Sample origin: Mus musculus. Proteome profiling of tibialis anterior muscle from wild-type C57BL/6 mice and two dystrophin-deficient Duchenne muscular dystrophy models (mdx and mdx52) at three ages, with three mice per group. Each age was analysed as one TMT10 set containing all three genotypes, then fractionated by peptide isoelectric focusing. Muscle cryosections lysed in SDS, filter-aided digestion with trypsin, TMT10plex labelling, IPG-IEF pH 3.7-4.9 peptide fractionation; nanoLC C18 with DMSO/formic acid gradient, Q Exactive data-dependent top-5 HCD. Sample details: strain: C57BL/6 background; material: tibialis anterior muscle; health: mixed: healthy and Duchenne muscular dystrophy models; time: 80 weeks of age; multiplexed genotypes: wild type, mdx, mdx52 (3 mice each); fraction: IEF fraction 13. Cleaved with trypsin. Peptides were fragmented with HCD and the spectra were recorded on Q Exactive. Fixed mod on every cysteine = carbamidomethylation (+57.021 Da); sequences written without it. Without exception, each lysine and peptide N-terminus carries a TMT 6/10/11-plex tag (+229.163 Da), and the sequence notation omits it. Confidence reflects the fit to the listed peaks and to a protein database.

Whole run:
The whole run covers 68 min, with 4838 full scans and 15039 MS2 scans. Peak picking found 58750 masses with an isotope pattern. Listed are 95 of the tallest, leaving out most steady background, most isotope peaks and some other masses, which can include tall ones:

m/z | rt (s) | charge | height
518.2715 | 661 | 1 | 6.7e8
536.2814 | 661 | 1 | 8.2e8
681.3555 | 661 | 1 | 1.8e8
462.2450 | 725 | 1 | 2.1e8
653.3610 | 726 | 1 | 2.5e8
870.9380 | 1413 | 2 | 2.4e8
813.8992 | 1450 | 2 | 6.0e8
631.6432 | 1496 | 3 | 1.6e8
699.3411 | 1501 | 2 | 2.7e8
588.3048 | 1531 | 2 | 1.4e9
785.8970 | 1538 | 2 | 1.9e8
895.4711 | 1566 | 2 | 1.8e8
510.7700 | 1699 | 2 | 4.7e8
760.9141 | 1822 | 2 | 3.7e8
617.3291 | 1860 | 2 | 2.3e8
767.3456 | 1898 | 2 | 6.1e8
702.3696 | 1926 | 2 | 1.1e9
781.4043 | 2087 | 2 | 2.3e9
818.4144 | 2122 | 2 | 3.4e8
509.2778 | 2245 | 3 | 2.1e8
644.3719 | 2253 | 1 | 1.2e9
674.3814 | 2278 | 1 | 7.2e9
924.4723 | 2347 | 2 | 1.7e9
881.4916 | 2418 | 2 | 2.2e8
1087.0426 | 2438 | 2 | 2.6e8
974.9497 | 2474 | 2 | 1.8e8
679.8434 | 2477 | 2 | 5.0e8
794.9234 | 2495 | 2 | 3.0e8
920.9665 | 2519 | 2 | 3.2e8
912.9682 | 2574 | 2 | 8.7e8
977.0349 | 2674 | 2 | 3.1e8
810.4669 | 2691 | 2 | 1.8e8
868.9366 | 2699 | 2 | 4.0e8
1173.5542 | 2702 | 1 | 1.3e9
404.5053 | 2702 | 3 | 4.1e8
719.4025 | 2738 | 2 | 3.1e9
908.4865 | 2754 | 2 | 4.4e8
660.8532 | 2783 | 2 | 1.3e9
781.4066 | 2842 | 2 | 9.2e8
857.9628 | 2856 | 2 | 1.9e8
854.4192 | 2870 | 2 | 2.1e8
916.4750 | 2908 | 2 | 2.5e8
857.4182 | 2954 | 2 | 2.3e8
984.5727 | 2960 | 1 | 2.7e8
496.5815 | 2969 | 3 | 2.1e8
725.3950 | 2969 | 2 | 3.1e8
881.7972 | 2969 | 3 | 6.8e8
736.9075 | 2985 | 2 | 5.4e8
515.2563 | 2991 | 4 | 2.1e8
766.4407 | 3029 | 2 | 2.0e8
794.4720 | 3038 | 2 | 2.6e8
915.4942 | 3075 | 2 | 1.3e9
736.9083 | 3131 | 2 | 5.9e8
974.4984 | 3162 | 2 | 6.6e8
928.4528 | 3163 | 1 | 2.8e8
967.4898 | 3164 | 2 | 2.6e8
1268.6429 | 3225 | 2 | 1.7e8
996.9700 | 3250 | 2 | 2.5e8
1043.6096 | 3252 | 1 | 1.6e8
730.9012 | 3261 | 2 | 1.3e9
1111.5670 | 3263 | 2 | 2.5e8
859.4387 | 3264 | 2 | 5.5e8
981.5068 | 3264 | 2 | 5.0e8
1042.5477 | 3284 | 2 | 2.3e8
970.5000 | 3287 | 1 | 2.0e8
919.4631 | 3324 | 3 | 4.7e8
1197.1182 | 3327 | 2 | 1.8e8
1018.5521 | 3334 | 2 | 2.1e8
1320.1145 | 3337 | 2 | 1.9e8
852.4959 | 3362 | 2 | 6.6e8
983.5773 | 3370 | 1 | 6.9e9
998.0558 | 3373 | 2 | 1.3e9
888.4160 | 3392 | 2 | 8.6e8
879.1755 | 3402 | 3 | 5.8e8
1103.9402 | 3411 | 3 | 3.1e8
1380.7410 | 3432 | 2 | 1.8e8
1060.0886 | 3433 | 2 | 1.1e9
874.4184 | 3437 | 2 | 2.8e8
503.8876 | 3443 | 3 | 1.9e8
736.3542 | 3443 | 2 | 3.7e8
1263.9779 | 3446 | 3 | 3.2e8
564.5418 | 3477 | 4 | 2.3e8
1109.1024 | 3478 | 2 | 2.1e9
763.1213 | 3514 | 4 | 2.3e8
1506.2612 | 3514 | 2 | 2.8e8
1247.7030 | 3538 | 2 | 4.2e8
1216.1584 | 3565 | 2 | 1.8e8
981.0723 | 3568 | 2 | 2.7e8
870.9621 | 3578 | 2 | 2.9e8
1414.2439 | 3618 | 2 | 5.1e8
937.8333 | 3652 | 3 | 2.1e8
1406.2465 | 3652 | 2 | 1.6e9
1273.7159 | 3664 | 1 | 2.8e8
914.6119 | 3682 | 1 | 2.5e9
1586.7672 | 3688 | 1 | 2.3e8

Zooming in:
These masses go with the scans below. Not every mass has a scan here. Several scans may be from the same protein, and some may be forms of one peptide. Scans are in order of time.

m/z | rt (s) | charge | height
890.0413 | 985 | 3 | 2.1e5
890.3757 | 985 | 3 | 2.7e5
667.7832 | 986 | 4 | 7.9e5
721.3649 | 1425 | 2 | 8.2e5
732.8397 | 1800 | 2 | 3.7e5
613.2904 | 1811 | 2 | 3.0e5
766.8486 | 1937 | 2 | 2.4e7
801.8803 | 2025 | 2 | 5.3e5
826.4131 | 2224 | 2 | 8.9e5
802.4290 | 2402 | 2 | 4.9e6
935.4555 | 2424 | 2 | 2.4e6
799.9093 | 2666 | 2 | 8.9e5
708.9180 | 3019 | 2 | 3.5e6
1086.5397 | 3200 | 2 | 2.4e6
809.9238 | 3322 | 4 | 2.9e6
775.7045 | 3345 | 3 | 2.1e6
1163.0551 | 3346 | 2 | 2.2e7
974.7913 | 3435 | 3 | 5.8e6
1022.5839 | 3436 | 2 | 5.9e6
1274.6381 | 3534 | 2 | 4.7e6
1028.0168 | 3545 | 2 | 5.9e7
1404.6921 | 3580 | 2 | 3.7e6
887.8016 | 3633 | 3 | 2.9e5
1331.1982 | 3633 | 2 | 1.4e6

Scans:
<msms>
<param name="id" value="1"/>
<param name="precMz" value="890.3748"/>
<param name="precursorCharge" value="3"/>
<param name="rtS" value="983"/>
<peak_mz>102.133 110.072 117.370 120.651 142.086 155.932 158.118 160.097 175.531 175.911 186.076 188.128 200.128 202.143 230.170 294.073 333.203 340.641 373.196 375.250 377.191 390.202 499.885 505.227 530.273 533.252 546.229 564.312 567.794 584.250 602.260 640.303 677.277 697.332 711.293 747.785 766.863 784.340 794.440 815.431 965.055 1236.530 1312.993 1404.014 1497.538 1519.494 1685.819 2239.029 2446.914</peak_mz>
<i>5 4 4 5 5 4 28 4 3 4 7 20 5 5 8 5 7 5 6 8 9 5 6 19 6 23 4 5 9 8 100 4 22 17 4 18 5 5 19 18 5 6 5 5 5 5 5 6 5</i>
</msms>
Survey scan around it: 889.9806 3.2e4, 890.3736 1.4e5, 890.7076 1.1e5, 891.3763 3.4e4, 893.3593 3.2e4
Peak annotations: 533.25 [y4] | 567.79 [y7++ +EKD] | 697.33 [y10++ +GSD] | 390.20 [b1 +C] | 505.23 [b2 +D] | 677.28 [b4 +GD] | 110.07 [immonium H] | 230.17 [intact tag]
Candidate sequences:
#1 CDGDHDCADGSDEKDCTPR via the M+1 peak (prob. 90%)

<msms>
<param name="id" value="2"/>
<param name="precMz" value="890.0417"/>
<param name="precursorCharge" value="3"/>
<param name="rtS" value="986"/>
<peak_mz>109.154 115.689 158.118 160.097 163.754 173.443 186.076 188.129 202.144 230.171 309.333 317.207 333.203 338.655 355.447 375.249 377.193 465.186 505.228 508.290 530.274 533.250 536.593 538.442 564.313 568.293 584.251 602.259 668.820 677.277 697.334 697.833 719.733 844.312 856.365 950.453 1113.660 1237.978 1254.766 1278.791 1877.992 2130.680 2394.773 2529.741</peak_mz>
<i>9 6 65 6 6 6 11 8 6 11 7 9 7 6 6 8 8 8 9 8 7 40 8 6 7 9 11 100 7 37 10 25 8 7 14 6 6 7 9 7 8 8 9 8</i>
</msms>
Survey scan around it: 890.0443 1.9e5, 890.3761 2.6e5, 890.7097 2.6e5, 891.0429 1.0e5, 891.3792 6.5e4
Peak annotations: 533.25 [y4] | 668.82 [y9++] | 697.33 [y10++ +G] | 505.23 [b2 +CD] | 677.28 [b4 +GD] | 465.19 [b6++ +HD] | 230.17 [intact tag]
Candidate sequences:
#1 CDGDHDCADGSDEKDCTPR (prob. 90%)

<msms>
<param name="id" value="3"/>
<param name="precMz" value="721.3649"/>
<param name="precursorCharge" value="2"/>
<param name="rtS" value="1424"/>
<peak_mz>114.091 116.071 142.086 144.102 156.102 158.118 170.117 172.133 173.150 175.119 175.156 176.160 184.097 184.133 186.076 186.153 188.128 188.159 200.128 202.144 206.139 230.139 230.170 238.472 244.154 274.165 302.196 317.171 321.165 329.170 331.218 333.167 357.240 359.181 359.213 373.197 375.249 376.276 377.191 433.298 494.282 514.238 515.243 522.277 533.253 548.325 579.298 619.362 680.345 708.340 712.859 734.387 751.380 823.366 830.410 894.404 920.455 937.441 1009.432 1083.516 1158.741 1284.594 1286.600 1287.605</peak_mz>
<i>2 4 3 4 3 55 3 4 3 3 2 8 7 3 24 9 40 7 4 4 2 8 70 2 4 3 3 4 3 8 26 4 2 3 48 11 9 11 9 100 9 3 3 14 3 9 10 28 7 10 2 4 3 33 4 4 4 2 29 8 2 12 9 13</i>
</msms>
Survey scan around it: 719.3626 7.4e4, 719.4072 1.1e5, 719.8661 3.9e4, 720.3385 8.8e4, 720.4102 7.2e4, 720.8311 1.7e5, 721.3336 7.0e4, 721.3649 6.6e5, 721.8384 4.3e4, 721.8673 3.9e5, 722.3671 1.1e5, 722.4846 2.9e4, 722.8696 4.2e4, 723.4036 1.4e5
Peak annotations: 376.28 [y1 +K] | 433.30 [y2 +G] | 548.33 [y3 +N(+0.98)] | 619.36 [y4 +A] | 734.39 [y5 +D] | 920.46 [y7 +GE] | 1083.52 [y8 +Y] | 359.21 [b1 +E] | 522.28 [b2 +Y] | 579.30 [b3 +G] | 708.34 [b4 +E] | 823.37 [b5 +D] | 894.40 [b6 +A] | 1009.43 [b7 +N(+0.98)] | 359.18 [y5-NH3++] | 533.25 [y8-H2O++] | 331.22 [a1] | 494.28 [a2] | 680.35 [a4] | 230.17 [intact tag]
Candidate sequences:
#1 EYGEDAN(+0.98)GK (prob. 99%)

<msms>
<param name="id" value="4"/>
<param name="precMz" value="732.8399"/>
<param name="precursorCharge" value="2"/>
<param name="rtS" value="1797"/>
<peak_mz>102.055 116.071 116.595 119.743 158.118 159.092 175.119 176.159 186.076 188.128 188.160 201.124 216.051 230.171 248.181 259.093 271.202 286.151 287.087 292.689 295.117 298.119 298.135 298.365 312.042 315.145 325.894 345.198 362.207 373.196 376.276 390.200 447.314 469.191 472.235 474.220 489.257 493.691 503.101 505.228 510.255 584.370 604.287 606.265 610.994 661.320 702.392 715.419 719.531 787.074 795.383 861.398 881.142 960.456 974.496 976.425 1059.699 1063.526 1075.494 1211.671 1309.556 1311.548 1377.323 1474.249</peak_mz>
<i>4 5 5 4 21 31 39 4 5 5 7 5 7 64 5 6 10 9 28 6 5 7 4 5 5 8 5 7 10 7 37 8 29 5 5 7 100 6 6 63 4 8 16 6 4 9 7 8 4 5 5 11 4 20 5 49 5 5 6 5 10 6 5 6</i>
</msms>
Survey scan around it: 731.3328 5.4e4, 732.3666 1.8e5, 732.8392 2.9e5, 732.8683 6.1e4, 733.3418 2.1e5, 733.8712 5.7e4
Peak annotations: 175.12 [y1 +R] | 489.26 [y3 +WQ] | 960.46 [y8] | 390.20 [b1 +C] | 505.23 [b2 +D] | 661.32 [b4 +VG] | 861.40 [b6 +AE] | 976.43 [b7 +N(+0.98)] | 286.15 [y2-NH3] | 472.24 [y3-NH3] | 362.21 [a1] | 315.15 [int WQ] | 102.06 [immonium E] | 159.09 [immonium W] | 230.17 [intact tag]
Candidate sequences:
#1 CDVGAEN(+0.98)WQR (prob. 99%)

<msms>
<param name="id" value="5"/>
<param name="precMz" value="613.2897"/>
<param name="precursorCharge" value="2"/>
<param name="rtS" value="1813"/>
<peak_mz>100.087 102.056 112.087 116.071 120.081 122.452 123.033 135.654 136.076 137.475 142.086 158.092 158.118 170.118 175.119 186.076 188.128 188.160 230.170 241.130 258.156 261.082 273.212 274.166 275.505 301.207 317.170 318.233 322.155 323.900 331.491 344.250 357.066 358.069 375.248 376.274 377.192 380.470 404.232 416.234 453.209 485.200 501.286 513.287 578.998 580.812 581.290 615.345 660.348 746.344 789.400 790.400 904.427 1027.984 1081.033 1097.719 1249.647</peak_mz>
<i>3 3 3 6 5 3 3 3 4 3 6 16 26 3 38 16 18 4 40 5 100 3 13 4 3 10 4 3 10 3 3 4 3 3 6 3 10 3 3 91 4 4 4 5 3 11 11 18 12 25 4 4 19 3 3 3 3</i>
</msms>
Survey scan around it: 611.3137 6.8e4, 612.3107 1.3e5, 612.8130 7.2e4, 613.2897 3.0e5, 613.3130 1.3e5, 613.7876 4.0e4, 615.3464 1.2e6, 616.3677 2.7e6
Peak annotations: 175.12 [y1 +R] | 322.16 [y2 +M(+15.99)] | 301.21 [b1 +A] | 416.23 [b2 +D] | 513.29 [b3 +P] | 789.40 [b5 +FE] | 904.43 [b6 +D] | 158.09 [y1-NH3] | 258.16 [y2-CH4SO] | 746.34 [y6-CH4SO] | 273.21 [a1] | 581.29 [precursor-CH4SO++] | 102.06 [immonium E] | 112.09 [immonium R-NH3] | 120.08 [immonium F] | 230.17 [intact tag]
Candidate sequences:
#1 ADPFEDM(+15.99)R (prob. 99%)

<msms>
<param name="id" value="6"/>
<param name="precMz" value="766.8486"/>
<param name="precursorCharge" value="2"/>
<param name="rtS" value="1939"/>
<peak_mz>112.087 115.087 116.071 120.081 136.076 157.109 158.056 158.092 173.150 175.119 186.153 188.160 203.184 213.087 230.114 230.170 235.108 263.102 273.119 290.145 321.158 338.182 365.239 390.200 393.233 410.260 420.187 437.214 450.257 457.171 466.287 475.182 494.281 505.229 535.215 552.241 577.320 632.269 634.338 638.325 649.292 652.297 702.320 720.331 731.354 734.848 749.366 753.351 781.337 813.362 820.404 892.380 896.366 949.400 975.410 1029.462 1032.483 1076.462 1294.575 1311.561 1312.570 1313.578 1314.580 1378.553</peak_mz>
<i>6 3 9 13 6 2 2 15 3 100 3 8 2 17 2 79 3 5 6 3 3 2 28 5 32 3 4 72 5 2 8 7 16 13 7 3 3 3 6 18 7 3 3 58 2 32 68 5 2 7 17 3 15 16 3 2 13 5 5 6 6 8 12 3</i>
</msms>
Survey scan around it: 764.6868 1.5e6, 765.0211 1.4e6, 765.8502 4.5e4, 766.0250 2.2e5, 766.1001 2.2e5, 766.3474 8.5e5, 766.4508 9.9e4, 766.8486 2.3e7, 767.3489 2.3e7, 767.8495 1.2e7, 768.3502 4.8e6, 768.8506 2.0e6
Peak annotations: 175.12 [y1 +R] | 290.15 [y2 +D] | 437.21 [y3 +F] | 552.24 [y4 +D] | 649.29 [y5 +P] | 720.33 [y6 +A] | 892.38 [y8 +GD] | 393.23 [b1 +Y] | 494.28 [b2 +T] | 813.36 [b5 +M(+15.99)GD] | 157.11 [y1-H2O] | 158.09 [y1-NH3] | 273.12 [y2-NH3] | 420.19 [y3-NH3] | 535.22 [y4-NH3] | 632.27 [y5-NH3] | 702.32 [y6-H2O] | 975.41 [y9-CH4SO] | 1076.46 [y10-CH4SO] | 577.32 [b3-CH4SO] | 634.34 [b4-CH4SO] | 749.37 [b5-CH4SO] | 820.40 [b6-CH4SO] | 1032.48 [b8-CH4SO] | 1294.58 [b10-CH4SO] | 365.24 [a1] | 466.29 [a2] | 734.85 [precursor-CH4SO++] | 213.09 [int PD] | 235.11 [int DF-CO] | 263.10 [int DF] | 475.18 [int PDFD] | 112.09 [immonium R-NH3] | 120.08 [immonium F] | 136.08 [immonium Y] | 230.17 [intact tag]
Candidate sequences:
#1 YTM(+15.99)GDAPDFDR (prob. 99%)
Probably co-isolated: CDFEDTAQYR (2+, m/z 767.35): 338.18 [y2] | 505.23 [b2] | 638.33 [y5] | 652.30 [b3] | 753.35 [y6] | 781.34 [b4] | 896.37 [b5] | 1029.46 [y8]

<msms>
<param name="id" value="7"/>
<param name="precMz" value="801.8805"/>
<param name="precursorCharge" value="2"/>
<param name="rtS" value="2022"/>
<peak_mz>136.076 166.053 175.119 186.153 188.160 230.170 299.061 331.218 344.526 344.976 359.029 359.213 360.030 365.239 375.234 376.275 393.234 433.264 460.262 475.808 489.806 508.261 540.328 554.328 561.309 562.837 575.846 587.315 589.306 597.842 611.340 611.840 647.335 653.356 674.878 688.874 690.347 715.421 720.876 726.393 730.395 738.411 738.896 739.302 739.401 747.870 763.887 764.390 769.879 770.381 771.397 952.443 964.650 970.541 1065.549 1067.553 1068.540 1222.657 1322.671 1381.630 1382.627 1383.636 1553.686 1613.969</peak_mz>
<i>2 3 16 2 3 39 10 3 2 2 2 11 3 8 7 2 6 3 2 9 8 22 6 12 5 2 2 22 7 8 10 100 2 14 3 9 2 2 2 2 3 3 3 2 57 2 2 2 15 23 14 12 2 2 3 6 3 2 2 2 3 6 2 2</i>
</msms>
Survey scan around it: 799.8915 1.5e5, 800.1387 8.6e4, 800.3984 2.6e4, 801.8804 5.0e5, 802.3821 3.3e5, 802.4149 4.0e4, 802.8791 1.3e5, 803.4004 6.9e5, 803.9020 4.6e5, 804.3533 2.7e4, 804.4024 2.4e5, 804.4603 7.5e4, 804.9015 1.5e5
Peak annotations: 175.12 [y1 +R] | 375.23 [y3 +SL] | 359.21 [b1 +E] | 460.26 [b2 +T] | 589.31 [b3 +E] | 690.35 [b4 +T] | 952.44 [b6 +FD] | 587.32 [y5-CH4SO] | 331.22 [a1] | 561.31 [a3] | 769.88 [precursor-CH4SO++] | 230.17 [intact tag] | 770.38 [precursor-CH4SO++ isotope]
Candidate sequences:
#1 ETETFDM(+15.99)ESLR (prob. 90%)

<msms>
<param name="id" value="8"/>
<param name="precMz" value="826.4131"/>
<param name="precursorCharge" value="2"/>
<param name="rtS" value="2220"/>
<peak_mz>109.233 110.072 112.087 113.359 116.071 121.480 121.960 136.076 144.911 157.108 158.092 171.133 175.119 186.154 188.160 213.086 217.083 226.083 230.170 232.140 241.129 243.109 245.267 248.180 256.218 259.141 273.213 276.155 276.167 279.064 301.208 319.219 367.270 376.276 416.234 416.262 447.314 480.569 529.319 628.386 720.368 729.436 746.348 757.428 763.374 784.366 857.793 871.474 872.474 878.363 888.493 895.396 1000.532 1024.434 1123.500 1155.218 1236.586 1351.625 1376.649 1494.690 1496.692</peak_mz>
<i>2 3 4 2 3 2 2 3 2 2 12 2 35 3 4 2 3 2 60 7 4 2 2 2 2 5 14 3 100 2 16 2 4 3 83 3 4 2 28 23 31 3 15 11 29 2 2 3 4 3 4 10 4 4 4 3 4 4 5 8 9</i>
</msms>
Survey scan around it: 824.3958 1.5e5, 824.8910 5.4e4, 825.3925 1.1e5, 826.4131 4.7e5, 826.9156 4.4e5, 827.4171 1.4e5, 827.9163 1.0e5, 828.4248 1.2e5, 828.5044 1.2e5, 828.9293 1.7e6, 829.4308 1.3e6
Peak annotations: 175.12 [y1 +R] | 276.17 [y2 +T] | 895.40 [y7] | 1024.43 [y8 +E] | 1123.50 [y9 +V] | 1236.59 [y10 +I] | 1351.63 [y11 +D] | 301.21 [b1 +A] | 416.23 [b2 +D] | 529.32 [b3 +I] | 628.39 [b4 +V] | 757.43 [b5 +E] | 871.47 [b6 +N] | 1376.65 [b10] | 157.11 [y1-H2O] | 158.09 [y1-NH3] | 259.14 [y2-NH3] | 878.36 [y7-NH3] | 273.21 [a1] | 729.44 [a5] | 217.08 [int DT] | 243.11 [int NQ] | 279.06 [int M(+31.99)D] | 112.09 [immonium R-NH3] | 230.17 [intact tag] | 872.47 [b6 isotope]
Candidate sequences:
#1 ADIVENQVM(+31.99)DTR (prob. 85%)
#2 something unlisted (prob. 15%)

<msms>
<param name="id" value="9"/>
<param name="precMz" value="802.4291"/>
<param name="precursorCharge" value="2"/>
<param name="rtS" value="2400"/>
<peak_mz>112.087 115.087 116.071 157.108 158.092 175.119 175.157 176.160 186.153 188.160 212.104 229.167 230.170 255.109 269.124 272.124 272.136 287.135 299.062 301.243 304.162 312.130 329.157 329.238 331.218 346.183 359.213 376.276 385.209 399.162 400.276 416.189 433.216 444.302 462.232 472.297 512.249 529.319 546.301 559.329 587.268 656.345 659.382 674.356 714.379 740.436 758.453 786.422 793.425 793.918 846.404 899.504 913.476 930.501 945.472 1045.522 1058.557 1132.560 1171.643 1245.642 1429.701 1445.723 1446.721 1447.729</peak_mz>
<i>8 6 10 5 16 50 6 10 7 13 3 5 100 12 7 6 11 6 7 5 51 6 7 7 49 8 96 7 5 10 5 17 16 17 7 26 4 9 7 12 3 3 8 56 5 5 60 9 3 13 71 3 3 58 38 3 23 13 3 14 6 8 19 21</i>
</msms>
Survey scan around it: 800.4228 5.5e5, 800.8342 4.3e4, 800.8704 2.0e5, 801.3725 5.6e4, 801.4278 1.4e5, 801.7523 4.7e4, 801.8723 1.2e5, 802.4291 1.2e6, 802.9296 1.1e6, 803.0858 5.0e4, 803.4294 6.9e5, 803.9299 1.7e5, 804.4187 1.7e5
Peak annotations: 175.12 [y1 +R] | 346.18 [y3 +GN] | 433.22 [y4 +S] | 546.30 [y5 +I] | 659.38 [y6 +I] | 758.45 [y7 +V] | 930.50 [y9 +GD] | 1045.52 [y10 +D] | 1132.56 [y11 +S] | 1245.64 [y12 +I] | 359.21 [b1 +E] | 472.30 [b2 +I] | 559.33 [b3 +S] | 674.36 [b4 +D] | 846.40 [b6 +GD] | 945.47 [b7 +V] | 1058.56 [b8 +I] | 1171.64 [b9 +I] | 157.11 [y1-H2O] | 158.09 [y1-NH3] | 272.14 [y2-NH3] | 329.16 [y3-NH3] | 416.19 [y4-NH3] | 740.44 [y7-H2O] | 913.48 [y9-NH3] | 656.35 [b4-H2O] | 331.22 [a1] | 444.30 [a2] | 793.43 [precursor-H2O++] | 793.92 [precursor-NH3++] | 272.12 [int GDV] | 385.21 [int GDVI] | 112.09 [immonium R-NH3] | 230.17 [intact tag]
Candidate sequences:
#1 EISDGDVIISGNR (prob. 99%)

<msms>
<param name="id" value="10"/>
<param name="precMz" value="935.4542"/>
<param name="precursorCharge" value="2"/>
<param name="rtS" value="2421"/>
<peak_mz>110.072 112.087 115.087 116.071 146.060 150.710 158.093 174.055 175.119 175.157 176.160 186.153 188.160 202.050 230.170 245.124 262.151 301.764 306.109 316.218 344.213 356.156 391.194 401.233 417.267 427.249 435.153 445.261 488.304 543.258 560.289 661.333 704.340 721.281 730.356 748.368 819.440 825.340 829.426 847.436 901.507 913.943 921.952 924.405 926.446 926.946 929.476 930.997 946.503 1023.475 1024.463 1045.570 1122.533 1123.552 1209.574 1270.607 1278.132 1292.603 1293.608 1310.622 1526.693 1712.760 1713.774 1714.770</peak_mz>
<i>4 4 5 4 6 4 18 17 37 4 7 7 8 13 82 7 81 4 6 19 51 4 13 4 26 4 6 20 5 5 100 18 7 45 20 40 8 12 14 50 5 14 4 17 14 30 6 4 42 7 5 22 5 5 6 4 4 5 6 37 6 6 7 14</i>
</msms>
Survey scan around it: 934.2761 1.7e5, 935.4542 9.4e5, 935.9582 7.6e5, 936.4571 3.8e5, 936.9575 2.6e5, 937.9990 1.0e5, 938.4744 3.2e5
Peak annotations: 175.12 [y1 +R] | 262.15 [y2 +S] | 391.19 [y3 +E] | 825.34 [y6 +SW(+31.99)E] | 924.41 [y7 +V] | 1023.48 [y8 +V] | 1122.53 [y9 +V] | 1209.57 [y10 +S] | 1310.62 [y11 +T] | 1526.69 [y13 +TD] | 344.21 [b1 +N] | 445.26 [b2 +T] | 560.29 [b3 +D] | 661.33 [b4 +T] | 748.37 [b5 +S] | 847.44 [b6 +V] | 946.50 [b7 +V] | 1045.57 [b8 +V] | 158.09 [y1-NH3] | 245.12 [y2-NH3] | 721.28 [y5-NH3] | 1292.60 [y11-H2O] | 427.25 [b2-H2O] | 543.26 [b3-NH3] | 730.36 [b5-H2O] | 829.43 [b6-H2O] | 929.48 [b7-NH3] | 316.22 [a1] | 417.27 [a2] | 819.44 [a6] | 926.45 [precursor-H2O++] | 926.95 [precursor-NH3++] | 306.11 [int SW(+31.99)] | 435.15 [int SW(+31.99)E] | 112.09 [immonium R-NH3] | 230.17 [intact tag] | 1293.61 [y11-H2O isotope]
Candidate sequences:
#1 NTDTSVVVSW(+31.99)EESR (prob. 85%)
#2 something unlisted (prob. 15%)

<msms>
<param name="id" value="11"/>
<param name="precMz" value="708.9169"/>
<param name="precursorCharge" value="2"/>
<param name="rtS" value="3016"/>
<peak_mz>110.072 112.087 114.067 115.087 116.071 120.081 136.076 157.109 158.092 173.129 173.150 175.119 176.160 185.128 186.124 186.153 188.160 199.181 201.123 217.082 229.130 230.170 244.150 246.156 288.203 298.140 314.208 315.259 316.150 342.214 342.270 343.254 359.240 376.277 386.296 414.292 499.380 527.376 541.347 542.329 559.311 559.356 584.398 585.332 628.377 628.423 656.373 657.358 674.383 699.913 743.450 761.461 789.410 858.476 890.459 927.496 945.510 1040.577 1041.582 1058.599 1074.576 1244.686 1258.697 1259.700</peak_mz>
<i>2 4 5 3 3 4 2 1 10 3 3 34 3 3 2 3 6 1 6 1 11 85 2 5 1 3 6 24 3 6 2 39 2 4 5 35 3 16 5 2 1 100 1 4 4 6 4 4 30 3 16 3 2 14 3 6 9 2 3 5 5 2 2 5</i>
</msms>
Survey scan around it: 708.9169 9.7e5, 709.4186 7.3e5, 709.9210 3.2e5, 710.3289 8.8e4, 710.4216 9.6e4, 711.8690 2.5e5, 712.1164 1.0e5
Peak annotations: 175.12 [y1 +R] | 246.16 [y2 +A] | 359.24 [y3 +I] | 559.36 [y5 +SL] | 674.38 [y6 +N(+0.98)] | 789.41 [y7 +D] | 890.46 [y8 +T] | 1074.58 [y10 +AL] | 343.25 [b1 +I] | 414.29 [b2 +A] | 527.38 [b3 +L] | 628.42 [b4 +T] | 743.45 [b5 +D] | 858.48 [b6 +N(+0.98)] | 945.51 [b7 +S] | 1058.60 [b8 +L] | 157.11 [y1-H2O] | 158.09 [y1-NH3] | 229.13 [y2-NH3] | 342.21 [y3-NH3] | 541.35 [y5-H2O] | 542.33 [y5-NH3] | 656.37 [y6-H2O] | 657.36 [y6-NH3] | 927.50 [b7-H2O] | 1040.58 [b8-H2O] | 315.26 [a1] | 386.30 [a2] | 499.38 [a3] | 699.91 [precursor-H2O++] | 173.13 [int SL-CO] | 185.13 [int AL] | 201.12 [int SL] | 217.08 [int TD] | 298.14 [int N(+0.98)SL-H2O] | 314.21 [int SLI] | 316.15 [int N(+0.98)SL] | 112.09 [immonium R-NH3] | 230.17 [intact tag] | 1041.58 [b8-H2O isotope]
Candidate sequences:
#1 IALTDN(+0.98)SLIAR (prob. 99%)

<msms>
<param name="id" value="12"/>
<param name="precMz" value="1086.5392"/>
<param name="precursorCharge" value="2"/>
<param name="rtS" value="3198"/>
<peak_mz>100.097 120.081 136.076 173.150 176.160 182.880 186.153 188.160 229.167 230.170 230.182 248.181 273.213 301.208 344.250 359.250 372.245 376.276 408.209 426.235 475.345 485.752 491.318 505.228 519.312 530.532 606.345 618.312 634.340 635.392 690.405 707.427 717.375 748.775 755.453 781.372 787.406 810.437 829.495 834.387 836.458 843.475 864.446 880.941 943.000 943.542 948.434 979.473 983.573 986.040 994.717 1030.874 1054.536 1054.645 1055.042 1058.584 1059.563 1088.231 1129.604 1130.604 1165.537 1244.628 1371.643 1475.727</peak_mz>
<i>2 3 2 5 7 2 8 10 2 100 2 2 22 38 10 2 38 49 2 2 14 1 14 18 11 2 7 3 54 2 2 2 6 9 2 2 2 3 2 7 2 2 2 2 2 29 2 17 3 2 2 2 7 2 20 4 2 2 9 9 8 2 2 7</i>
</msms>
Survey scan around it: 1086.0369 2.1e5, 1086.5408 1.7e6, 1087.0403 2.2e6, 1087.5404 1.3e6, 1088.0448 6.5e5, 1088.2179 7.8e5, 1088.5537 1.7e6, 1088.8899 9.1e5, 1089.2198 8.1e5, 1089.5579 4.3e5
Peak annotations: 376.28 [y1 +K] | 475.35 [y2 +V] | 829.50 [y6] | 943.54 [y8 +GG] | 1129.60 [y10 +AD] | 1244.63 [y11 +D] | 301.21 [b1 +A] | 372.25 [b2 +A] | 519.31 [b3 +F] | 634.34 [b4 +D] | 781.37 [b5 +M(+15.99)] | 359.25 [y1-NH3] | 755.45 [y5-NH3] | 717.38 [b5-CH4SO] | 864.45 [b6-CH4SO] | 979.47 [b7-CH4SO] | 1165.54 [b9-CH4SO] | 273.21 [a1] | 344.25 [a2] | 491.32 [a3] | 606.35 [a4] | 1054.54 [precursor-CH4SO++] | 120.08 [immonium F] | 230.17 [intact tag] | 1130.60 [y10 isotope]
Candidate sequences:
#1 AAFDM(+15.99)FDADGGGD(-18.01)ISVK (prob. 65%)
#2 AAFDM(+15.99)FDADGGGDIS(-18.01)VK (prob. 20%)
#3 something unlisted (prob. 15%)
The peaks do not settle the modification site.

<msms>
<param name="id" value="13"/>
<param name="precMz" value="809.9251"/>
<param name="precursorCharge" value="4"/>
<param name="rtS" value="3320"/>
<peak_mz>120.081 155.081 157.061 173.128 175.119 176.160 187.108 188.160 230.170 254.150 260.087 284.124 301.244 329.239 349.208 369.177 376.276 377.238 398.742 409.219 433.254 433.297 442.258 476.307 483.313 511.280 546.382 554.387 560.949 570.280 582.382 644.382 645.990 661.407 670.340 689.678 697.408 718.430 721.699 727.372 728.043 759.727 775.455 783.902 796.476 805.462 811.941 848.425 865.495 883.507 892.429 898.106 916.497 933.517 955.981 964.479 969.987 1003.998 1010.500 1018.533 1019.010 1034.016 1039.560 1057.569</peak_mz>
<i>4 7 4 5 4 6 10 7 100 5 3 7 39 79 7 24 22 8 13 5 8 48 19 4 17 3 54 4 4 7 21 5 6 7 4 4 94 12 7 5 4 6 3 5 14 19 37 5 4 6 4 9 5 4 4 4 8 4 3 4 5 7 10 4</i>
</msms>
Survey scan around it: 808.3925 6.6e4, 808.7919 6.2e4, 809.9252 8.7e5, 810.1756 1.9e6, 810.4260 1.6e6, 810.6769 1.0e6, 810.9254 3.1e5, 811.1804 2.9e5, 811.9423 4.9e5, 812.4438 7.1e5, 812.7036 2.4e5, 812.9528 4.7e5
Peak annotations: no ion series assigned
Candidate sequences: none found

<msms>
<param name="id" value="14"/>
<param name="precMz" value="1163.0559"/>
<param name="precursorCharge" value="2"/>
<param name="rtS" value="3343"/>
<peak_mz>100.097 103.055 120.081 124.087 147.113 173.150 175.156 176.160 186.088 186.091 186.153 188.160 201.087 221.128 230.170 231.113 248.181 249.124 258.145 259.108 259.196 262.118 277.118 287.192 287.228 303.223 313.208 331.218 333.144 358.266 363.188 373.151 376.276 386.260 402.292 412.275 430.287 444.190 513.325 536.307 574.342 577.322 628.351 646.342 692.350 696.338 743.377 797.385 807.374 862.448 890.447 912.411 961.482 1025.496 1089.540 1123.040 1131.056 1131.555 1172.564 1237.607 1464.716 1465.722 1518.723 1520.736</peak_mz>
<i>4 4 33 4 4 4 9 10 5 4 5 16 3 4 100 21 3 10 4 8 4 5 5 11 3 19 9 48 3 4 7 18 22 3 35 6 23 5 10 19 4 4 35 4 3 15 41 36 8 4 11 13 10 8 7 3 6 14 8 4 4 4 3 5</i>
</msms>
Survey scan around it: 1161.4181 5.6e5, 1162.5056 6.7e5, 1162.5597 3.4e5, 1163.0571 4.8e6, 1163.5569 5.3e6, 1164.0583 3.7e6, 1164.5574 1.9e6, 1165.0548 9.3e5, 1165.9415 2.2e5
Peak annotations: 376.28 [y1 +K] | 536.31 [y2 +C] | 696.34 [y3 +C] | 797.39 [y4 +T] | 912.41 [y5 +D] | 1172.56 [y7 +FL] | 1518.72 [y10 +FAQ] | 331.22 [b1 +T] | 430.29 [b2 +V] | 577.32 [b3 +M(+15.99)] | 692.35 [b4 +D] | 807.37 [b5 +D] | 358.27 [y1-H2O] | 412.28 [b2-H2O] | 513.33 [b3-CH4SO] | 628.35 [b4-CH4SO] | 743.38 [b5-CH4SO] | 890.45 [b6-CH4SO] | 961.48 [b7-CH4SO] | 1089.54 [b8-CH4SO] | 1464.72 [b11-CH4SO] | 303.22 [a1] | 402.29 [a2] | 1131.06 [precursor-CH4SO++] | 120.08 [immonium F] | 230.17 [intact tag] | 1131.56 [precursor-CH4SO++ isotope] | 1465.72 [b11-CH4SO isotope]
Candidate sequences:
#1 TVM(+15.99)DDFAQFLDTCCK (prob. 99%)

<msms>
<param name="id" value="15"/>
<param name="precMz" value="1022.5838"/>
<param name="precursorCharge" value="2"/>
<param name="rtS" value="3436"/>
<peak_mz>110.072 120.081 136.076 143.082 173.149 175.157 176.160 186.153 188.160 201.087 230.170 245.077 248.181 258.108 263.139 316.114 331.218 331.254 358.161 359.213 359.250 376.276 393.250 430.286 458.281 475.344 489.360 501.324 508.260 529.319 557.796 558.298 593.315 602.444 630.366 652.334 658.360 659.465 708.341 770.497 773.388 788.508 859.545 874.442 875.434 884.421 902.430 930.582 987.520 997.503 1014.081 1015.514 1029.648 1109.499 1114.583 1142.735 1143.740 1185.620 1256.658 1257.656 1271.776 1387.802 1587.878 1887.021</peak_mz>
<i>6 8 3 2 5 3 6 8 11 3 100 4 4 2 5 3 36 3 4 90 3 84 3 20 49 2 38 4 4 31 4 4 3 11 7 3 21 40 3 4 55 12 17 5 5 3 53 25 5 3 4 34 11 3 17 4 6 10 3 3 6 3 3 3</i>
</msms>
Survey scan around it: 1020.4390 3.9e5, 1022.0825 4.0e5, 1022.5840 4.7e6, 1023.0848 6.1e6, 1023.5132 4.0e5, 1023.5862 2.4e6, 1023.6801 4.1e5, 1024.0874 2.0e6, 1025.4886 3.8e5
Peak annotations: 376.28 [y1 +K] | 489.36 [y2 +L] | 602.44 [y3 +L] | 659.47 [y4 +G] | 788.51 [y5 +E] | 859.55 [y6 +A] | 930.58 [y7 +A] | 1029.65 [y8 +V] | 1142.74 [y9 +L] | 1271.78 [y10 +E] | 359.21 [b1 +E] | 458.28 [b2 +V] | 529.32 [b3 +A] | 658.36 [b4 +E] | 773.39 [b5 +D] | 902.43 [b6 +E] | 1015.51 [b7 +L] | 1114.58 [b8 +V] | 1185.62 [b9 +A] | 1256.66 [b10 +A] | 359.25 [y1-NH3] | 770.50 [y5-H2O] | 884.42 [b6-H2O] | 997.50 [b7-H2O] | 331.22 [a1] | 430.29 [a2] | 501.32 [a3] | 630.37 [a4] | 987.52 [a7] | 143.08 [int AA] | 201.09 [int AE] | 245.08 [int ED] | 258.11 [int AEG] | 316.11 [int AED] | 358.16 [int DEL] | 230.17 [intact tag] | 1143.74 [y9 isotope] | 1257.66 [b10 isotope]
Candidate sequences:
#1 EVAEDELVAAEGLLK (prob. 99%)

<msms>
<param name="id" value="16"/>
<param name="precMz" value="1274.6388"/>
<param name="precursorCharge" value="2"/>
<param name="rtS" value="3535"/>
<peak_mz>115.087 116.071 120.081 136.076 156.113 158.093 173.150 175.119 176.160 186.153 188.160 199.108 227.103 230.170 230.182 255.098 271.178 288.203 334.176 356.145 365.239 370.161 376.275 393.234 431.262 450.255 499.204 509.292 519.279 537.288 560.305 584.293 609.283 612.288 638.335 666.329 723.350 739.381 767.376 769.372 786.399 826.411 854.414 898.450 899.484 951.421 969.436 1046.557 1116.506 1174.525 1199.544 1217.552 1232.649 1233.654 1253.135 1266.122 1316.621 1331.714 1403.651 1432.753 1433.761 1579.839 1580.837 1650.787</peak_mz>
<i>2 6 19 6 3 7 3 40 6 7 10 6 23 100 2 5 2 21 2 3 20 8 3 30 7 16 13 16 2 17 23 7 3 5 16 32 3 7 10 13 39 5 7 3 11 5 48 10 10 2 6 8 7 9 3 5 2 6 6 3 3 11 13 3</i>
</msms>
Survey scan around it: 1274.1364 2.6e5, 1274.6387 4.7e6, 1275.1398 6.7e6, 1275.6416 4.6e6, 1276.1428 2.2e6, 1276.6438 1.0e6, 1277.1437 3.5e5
Peak annotations: 175.12 [y1 +R] | 288.20 [y2 +L] | 431.26 [y3 +E(+14.02)] | 560.31 [y4 +E] | 786.40 [y6 +PE] | 899.48 [y7 +I] | 1046.56 [y8 +F] | 1232.65 [y10 +SV] | 1331.71 [y11 +V] | 1579.84 [y13 +FT] | 393.23 [b1 +Y] | 450.26 [b2 +G] | 537.29 [b3 +S] | 666.33 [b4 +E] | 767.38 [b5 +T] | 854.41 [b6 +S] | 969.44 [b7 +D] | 1116.51 [b8 +F] | 1217.55 [b9 +T] | 1316.62 [b10 +V] | 1403.65 [b11 +S] | 158.09 [y1-NH3] | 271.18 [y2-NH3] | 769.37 [y6-NH3] | 519.28 [b3-H2O] | 951.42 [b7-H2O] | 1199.54 [b9-H2O] | 365.24 [a1] | 509.29 [a3] | 638.34 [a4] | 739.38 [a5] | 826.41 [a6] | 1266.12 [precursor-NH3++] | 199.11 [int PE-CO] | 227.10 [int PE] | 334.18 [int SVF] | 356.15 [int PEE] | 499.20 [int PEEE(+14.02)] | 612.29 [int PEEE(+14.02)L] | 120.08 [immonium F] | 136.08 [immonium Y] | 230.17 [intact tag] | 1233.65 [y10 isotope] | 1580.84 [y13 isotope]
Candidate sequences:
#1 YGSETSDFTVSVFIPEEE(+14.02)LR (prob. 85%)
#2 something unlisted (prob. 15%)

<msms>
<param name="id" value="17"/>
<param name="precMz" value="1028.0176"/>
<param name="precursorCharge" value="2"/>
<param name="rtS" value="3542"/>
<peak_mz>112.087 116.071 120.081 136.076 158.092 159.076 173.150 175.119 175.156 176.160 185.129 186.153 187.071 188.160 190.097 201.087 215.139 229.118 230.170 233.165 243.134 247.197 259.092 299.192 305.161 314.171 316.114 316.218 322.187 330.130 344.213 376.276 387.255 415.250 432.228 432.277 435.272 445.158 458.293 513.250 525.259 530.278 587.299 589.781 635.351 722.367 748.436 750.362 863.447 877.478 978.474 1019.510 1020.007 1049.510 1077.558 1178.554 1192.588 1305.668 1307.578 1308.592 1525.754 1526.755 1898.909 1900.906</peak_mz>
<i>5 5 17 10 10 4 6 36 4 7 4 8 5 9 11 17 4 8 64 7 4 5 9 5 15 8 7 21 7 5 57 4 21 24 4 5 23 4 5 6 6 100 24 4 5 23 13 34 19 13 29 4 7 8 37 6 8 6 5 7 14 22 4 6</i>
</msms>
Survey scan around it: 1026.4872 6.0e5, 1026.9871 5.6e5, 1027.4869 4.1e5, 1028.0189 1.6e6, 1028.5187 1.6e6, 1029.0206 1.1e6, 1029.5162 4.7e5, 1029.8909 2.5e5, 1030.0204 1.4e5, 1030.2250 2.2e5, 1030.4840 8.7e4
Peak annotations: 175.12 [y1 +R] | 322.19 [y2 +F] | 435.27 [y3 +I] | 635.35 [y5 +AE] | 748.44 [y6 +L] | 877.48 [y7 +E] | 1077.56 [y9 +AE] | 1192.59 [y10 +D] | 1305.67 [y11 +I] | 1525.75 [y13 +GY] | 344.21 [b1 +N] | 415.25 [b2 +A] | 530.28 [b3 +D] | 587.30 [b4 +G] | 750.36 [b5 +Y] | 863.45 [b6 +I] | 978.47 [b7 +D] | 1049.51 [b8 +A] | 1178.55 [b9 +E] | 158.09 [y1-NH3] | 305.16 [y2-NH3] | 513.25 [b3-NH3] | 316.22 [a1] | 387.26 [a2] | 722.37 [a5] | 1019.51 [precursor-NH3++] | 159.08 [int AD-CO] | 185.13 [int LA] | 187.07 [int AD] | 201.09 [int AE] | 215.14 [int EL-CO] | 229.12 [int ID] | 243.13 [int EL] | 259.09 [int EE] | 314.17 [int ELA] | 316.11 [int DAE] | 330.13 [int AEE] | 445.16 [int DAEE] | 112.09 [immonium R-NH3] | 120.08 [immonium F] | 136.08 [immonium Y] | 230.17 [intact tag] | 1020.01 [precursor-NH3++ isotope] | 1526.76 [y13 isotope]
Candidate sequences:
#1 NADGYIDAEELAEIFR (prob. 99%)

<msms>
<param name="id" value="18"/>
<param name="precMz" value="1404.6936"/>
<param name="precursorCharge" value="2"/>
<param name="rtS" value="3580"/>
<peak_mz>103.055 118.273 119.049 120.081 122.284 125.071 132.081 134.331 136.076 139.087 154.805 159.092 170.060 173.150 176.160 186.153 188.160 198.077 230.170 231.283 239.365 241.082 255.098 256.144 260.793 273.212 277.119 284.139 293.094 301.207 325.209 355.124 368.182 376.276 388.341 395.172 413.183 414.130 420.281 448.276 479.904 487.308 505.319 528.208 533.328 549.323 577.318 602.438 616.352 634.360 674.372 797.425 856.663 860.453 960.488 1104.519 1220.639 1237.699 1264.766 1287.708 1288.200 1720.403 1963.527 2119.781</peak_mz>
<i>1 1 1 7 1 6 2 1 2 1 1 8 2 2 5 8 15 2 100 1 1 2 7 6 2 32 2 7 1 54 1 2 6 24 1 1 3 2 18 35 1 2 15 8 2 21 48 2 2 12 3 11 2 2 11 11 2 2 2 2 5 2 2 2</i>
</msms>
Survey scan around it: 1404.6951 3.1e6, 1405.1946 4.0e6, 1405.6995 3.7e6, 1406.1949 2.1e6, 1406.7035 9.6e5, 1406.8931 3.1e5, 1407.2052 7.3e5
Peak annotations: 376.28 [y1 +K] | 505.32 [y2 +E] | 634.36 [y3 +E] | 797.43 [y4 +Y] | 960.49 [y5 +Y] | 1220.64 [y7 +FL] | 301.21 [b1 +A] | 448.28 [b2 +F] | 577.32 [b3 +E] | 674.37 [b4 +P] | 860.45 [b5 +W] | 1104.52 [b7 +ED] | 487.31 [y2-H2O] | 616.35 [y3-H2O] | 273.21 [a1] | 420.28 [a2] | 549.32 [a3] | 256.14 [int PW-CO] | 277.12 [int FE] | 284.14 [int PW] | 395.17 [int EPW-H2O] | 413.18 [int EPW] | 528.21 [int PWED] | 120.08 [immonium F] | 136.08 [immonium Y] | 159.09 [immonium W] | 230.17 [intact tag]
Candidate sequences:
#1 AFEPWEDIQENFLYYEEK (prob. 99%)

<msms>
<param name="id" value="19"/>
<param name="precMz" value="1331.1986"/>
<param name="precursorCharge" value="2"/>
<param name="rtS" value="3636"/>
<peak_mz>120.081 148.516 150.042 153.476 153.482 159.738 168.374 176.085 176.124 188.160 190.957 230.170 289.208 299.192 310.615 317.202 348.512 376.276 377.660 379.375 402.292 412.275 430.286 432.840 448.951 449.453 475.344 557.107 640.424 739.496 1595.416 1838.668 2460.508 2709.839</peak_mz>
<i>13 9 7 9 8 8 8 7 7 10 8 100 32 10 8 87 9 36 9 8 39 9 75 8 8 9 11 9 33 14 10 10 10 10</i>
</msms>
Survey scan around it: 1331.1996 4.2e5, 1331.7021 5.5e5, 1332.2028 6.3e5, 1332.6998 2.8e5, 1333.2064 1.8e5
Peak annotations: 376.28 [y1 +K] | 475.34 [y2 +V] | 317.20 [b1 +S] | 430.29 [b2 +L] | 640.42 [b4 +PI] | 739.50 [b5 +V] | 412.28 [b2-H2O] | 289.21 [a1] | 402.29 [a2] | 120.08 [immonium F] | 230.17 [intact tag]
Candidate sequences:
#1 SLPIVFDDFVDM(+15.99)EFGTGAVK (prob. 90%)

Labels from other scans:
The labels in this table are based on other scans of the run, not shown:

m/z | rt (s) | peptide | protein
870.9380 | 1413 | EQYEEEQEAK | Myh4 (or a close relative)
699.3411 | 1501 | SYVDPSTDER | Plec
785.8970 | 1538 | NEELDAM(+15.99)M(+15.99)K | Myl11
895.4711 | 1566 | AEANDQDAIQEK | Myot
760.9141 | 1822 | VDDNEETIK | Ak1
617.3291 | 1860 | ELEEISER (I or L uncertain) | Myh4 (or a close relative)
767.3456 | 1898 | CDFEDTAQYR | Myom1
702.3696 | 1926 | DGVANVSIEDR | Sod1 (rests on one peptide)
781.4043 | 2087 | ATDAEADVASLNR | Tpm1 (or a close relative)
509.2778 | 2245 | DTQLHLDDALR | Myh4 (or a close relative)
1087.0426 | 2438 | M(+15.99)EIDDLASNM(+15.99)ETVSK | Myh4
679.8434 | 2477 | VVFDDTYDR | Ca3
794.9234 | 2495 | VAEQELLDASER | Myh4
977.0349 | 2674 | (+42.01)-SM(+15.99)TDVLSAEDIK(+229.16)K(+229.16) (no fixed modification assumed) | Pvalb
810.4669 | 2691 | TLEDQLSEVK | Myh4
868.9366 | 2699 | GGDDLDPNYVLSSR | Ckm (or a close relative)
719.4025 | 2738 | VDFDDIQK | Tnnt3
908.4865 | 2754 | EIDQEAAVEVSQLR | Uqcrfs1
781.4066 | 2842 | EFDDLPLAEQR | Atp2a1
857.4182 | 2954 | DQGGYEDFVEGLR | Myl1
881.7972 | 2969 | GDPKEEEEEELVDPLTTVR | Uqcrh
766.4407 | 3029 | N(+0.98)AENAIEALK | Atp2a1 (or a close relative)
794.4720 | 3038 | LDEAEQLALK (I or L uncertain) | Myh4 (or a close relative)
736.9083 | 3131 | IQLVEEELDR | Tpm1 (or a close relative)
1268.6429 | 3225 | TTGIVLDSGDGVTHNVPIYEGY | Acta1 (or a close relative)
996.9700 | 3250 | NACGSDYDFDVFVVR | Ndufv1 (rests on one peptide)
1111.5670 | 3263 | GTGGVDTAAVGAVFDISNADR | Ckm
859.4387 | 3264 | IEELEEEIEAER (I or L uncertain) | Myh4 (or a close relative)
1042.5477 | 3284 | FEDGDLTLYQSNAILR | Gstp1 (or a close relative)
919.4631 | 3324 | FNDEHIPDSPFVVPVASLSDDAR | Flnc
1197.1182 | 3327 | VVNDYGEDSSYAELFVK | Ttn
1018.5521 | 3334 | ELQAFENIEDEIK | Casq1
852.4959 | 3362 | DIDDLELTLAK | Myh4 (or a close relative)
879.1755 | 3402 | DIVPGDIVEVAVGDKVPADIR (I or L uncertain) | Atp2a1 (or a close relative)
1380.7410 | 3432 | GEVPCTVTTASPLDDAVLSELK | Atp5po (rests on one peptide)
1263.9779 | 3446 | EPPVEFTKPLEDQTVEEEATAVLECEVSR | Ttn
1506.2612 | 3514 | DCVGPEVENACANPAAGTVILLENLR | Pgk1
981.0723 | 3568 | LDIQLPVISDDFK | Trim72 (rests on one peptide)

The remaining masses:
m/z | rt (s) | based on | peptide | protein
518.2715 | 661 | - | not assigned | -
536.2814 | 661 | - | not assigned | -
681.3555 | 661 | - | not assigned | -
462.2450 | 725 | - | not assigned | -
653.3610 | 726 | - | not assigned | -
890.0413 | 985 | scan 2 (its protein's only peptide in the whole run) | CDGDHDCADGSDEKDCTPR | Lrp1 (rests on one peptide)
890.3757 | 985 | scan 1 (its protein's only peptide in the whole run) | CDGDHDCADGSDEKDCTPR via the M+1 peak | Lrp1 (rests on one peptide)
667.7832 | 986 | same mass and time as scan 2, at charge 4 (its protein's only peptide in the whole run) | CDGDHDCADGSDEKDCTPR | Lrp1 (rests on one peptide)
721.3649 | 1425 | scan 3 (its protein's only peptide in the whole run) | EYGEDAN(+0.98)GK | Carnmt1 (rests on one peptide)
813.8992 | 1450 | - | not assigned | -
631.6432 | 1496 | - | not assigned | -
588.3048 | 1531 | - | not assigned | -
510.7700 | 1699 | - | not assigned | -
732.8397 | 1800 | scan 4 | CDVGAEN(+0.98)WQR | Myom1
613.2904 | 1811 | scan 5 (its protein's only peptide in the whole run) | ADPFEDM(+15.99)R | Abca1 (rests on one peptide)
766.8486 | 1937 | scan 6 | YTM(+15.99)GDAPDFDR | Gstm1
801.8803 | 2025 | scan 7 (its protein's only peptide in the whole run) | ETETFDM(+15.99)ESLR | Taok3 (rests on one peptide)
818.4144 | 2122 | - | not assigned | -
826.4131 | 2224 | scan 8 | ADIVENQVM(+31.99)DTR | Gstm1
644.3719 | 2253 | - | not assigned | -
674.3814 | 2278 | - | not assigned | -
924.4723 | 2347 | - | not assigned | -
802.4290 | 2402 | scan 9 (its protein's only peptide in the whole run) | EISDGDVIISGNR | Egfr (rests on one peptide)
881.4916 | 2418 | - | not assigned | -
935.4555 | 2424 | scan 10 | NTDTSVVVSW(+31.99)EESR | Myom1
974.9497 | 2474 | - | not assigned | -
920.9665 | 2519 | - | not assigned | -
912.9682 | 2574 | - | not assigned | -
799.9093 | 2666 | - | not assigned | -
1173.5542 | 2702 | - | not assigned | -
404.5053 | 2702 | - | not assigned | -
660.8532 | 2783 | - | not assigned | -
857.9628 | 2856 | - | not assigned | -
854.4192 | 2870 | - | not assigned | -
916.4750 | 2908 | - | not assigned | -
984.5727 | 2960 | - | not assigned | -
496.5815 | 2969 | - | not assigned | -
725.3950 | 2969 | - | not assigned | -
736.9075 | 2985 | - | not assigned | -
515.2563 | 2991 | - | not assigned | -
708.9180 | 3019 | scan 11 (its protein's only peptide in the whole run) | IALTDN(+0.98)SLIAR | Rpl7 (rests on one peptide)
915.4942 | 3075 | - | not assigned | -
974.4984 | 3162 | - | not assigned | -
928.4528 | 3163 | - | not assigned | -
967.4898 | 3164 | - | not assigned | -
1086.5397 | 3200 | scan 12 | AAFDM(+15.99)FDADGGGD(-18.01)ISVK (site uncertain) | Tnnc2
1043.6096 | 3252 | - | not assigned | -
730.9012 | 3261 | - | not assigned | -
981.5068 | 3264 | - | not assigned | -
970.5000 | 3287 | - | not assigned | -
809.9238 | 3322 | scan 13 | not assigned | -
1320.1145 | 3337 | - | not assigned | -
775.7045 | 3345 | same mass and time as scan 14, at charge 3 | TVM(+15.99)DDFAQFLDTCCK | Alb
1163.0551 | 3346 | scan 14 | TVM(+15.99)DDFAQFLDTCCK | Alb
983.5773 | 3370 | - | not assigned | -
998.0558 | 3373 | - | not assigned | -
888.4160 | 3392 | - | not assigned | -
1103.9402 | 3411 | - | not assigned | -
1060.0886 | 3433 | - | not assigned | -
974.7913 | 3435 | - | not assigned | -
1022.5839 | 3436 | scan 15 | EVAEDELVAAEGLLK | Lama2
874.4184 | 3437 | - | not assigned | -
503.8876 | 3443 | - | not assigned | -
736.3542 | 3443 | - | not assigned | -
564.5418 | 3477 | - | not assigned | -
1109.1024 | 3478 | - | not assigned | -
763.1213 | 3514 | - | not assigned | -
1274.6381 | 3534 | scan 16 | YGSETSDFTVSVFIPEEE(+14.02)LR | Myom1
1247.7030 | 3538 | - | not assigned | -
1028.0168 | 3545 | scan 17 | NADGYIDAEELAEIFR | Tnnc2
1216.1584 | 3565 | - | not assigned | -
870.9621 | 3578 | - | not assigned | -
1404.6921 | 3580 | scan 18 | AFEPWEDIQENFLYYEEK | Apobec2
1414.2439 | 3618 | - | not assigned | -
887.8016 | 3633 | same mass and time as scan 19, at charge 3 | SLPIVFDDFVDM(+15.99)EFGTGAVK | Vars1
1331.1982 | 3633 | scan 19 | SLPIVFDDFVDM(+15.99)EFGTGAVK | Vars1
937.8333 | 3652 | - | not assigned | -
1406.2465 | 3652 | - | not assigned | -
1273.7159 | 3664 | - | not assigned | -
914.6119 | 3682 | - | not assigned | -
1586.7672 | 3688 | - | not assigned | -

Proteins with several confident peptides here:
- Scans 4, 10 and 16: 3 peptides of Myomesin-1 (Myom1, Q62234). These scans cover residues 656-665, 730-743 and 1634-1653 of its 1667 residues.
- Scans 6 and 8: 2 peptides of Glutathione S-transferase Mu 1 (Gstm1, P10649). These scans cover residues 33-43 and 97-108 of its 218 residues.
- Scans 12 and 17: 2 peptides of Troponin C, skeletal muscle (Tnnc2, P20801). These scans cover residues 22-38 and 106-121 of its 160 residues.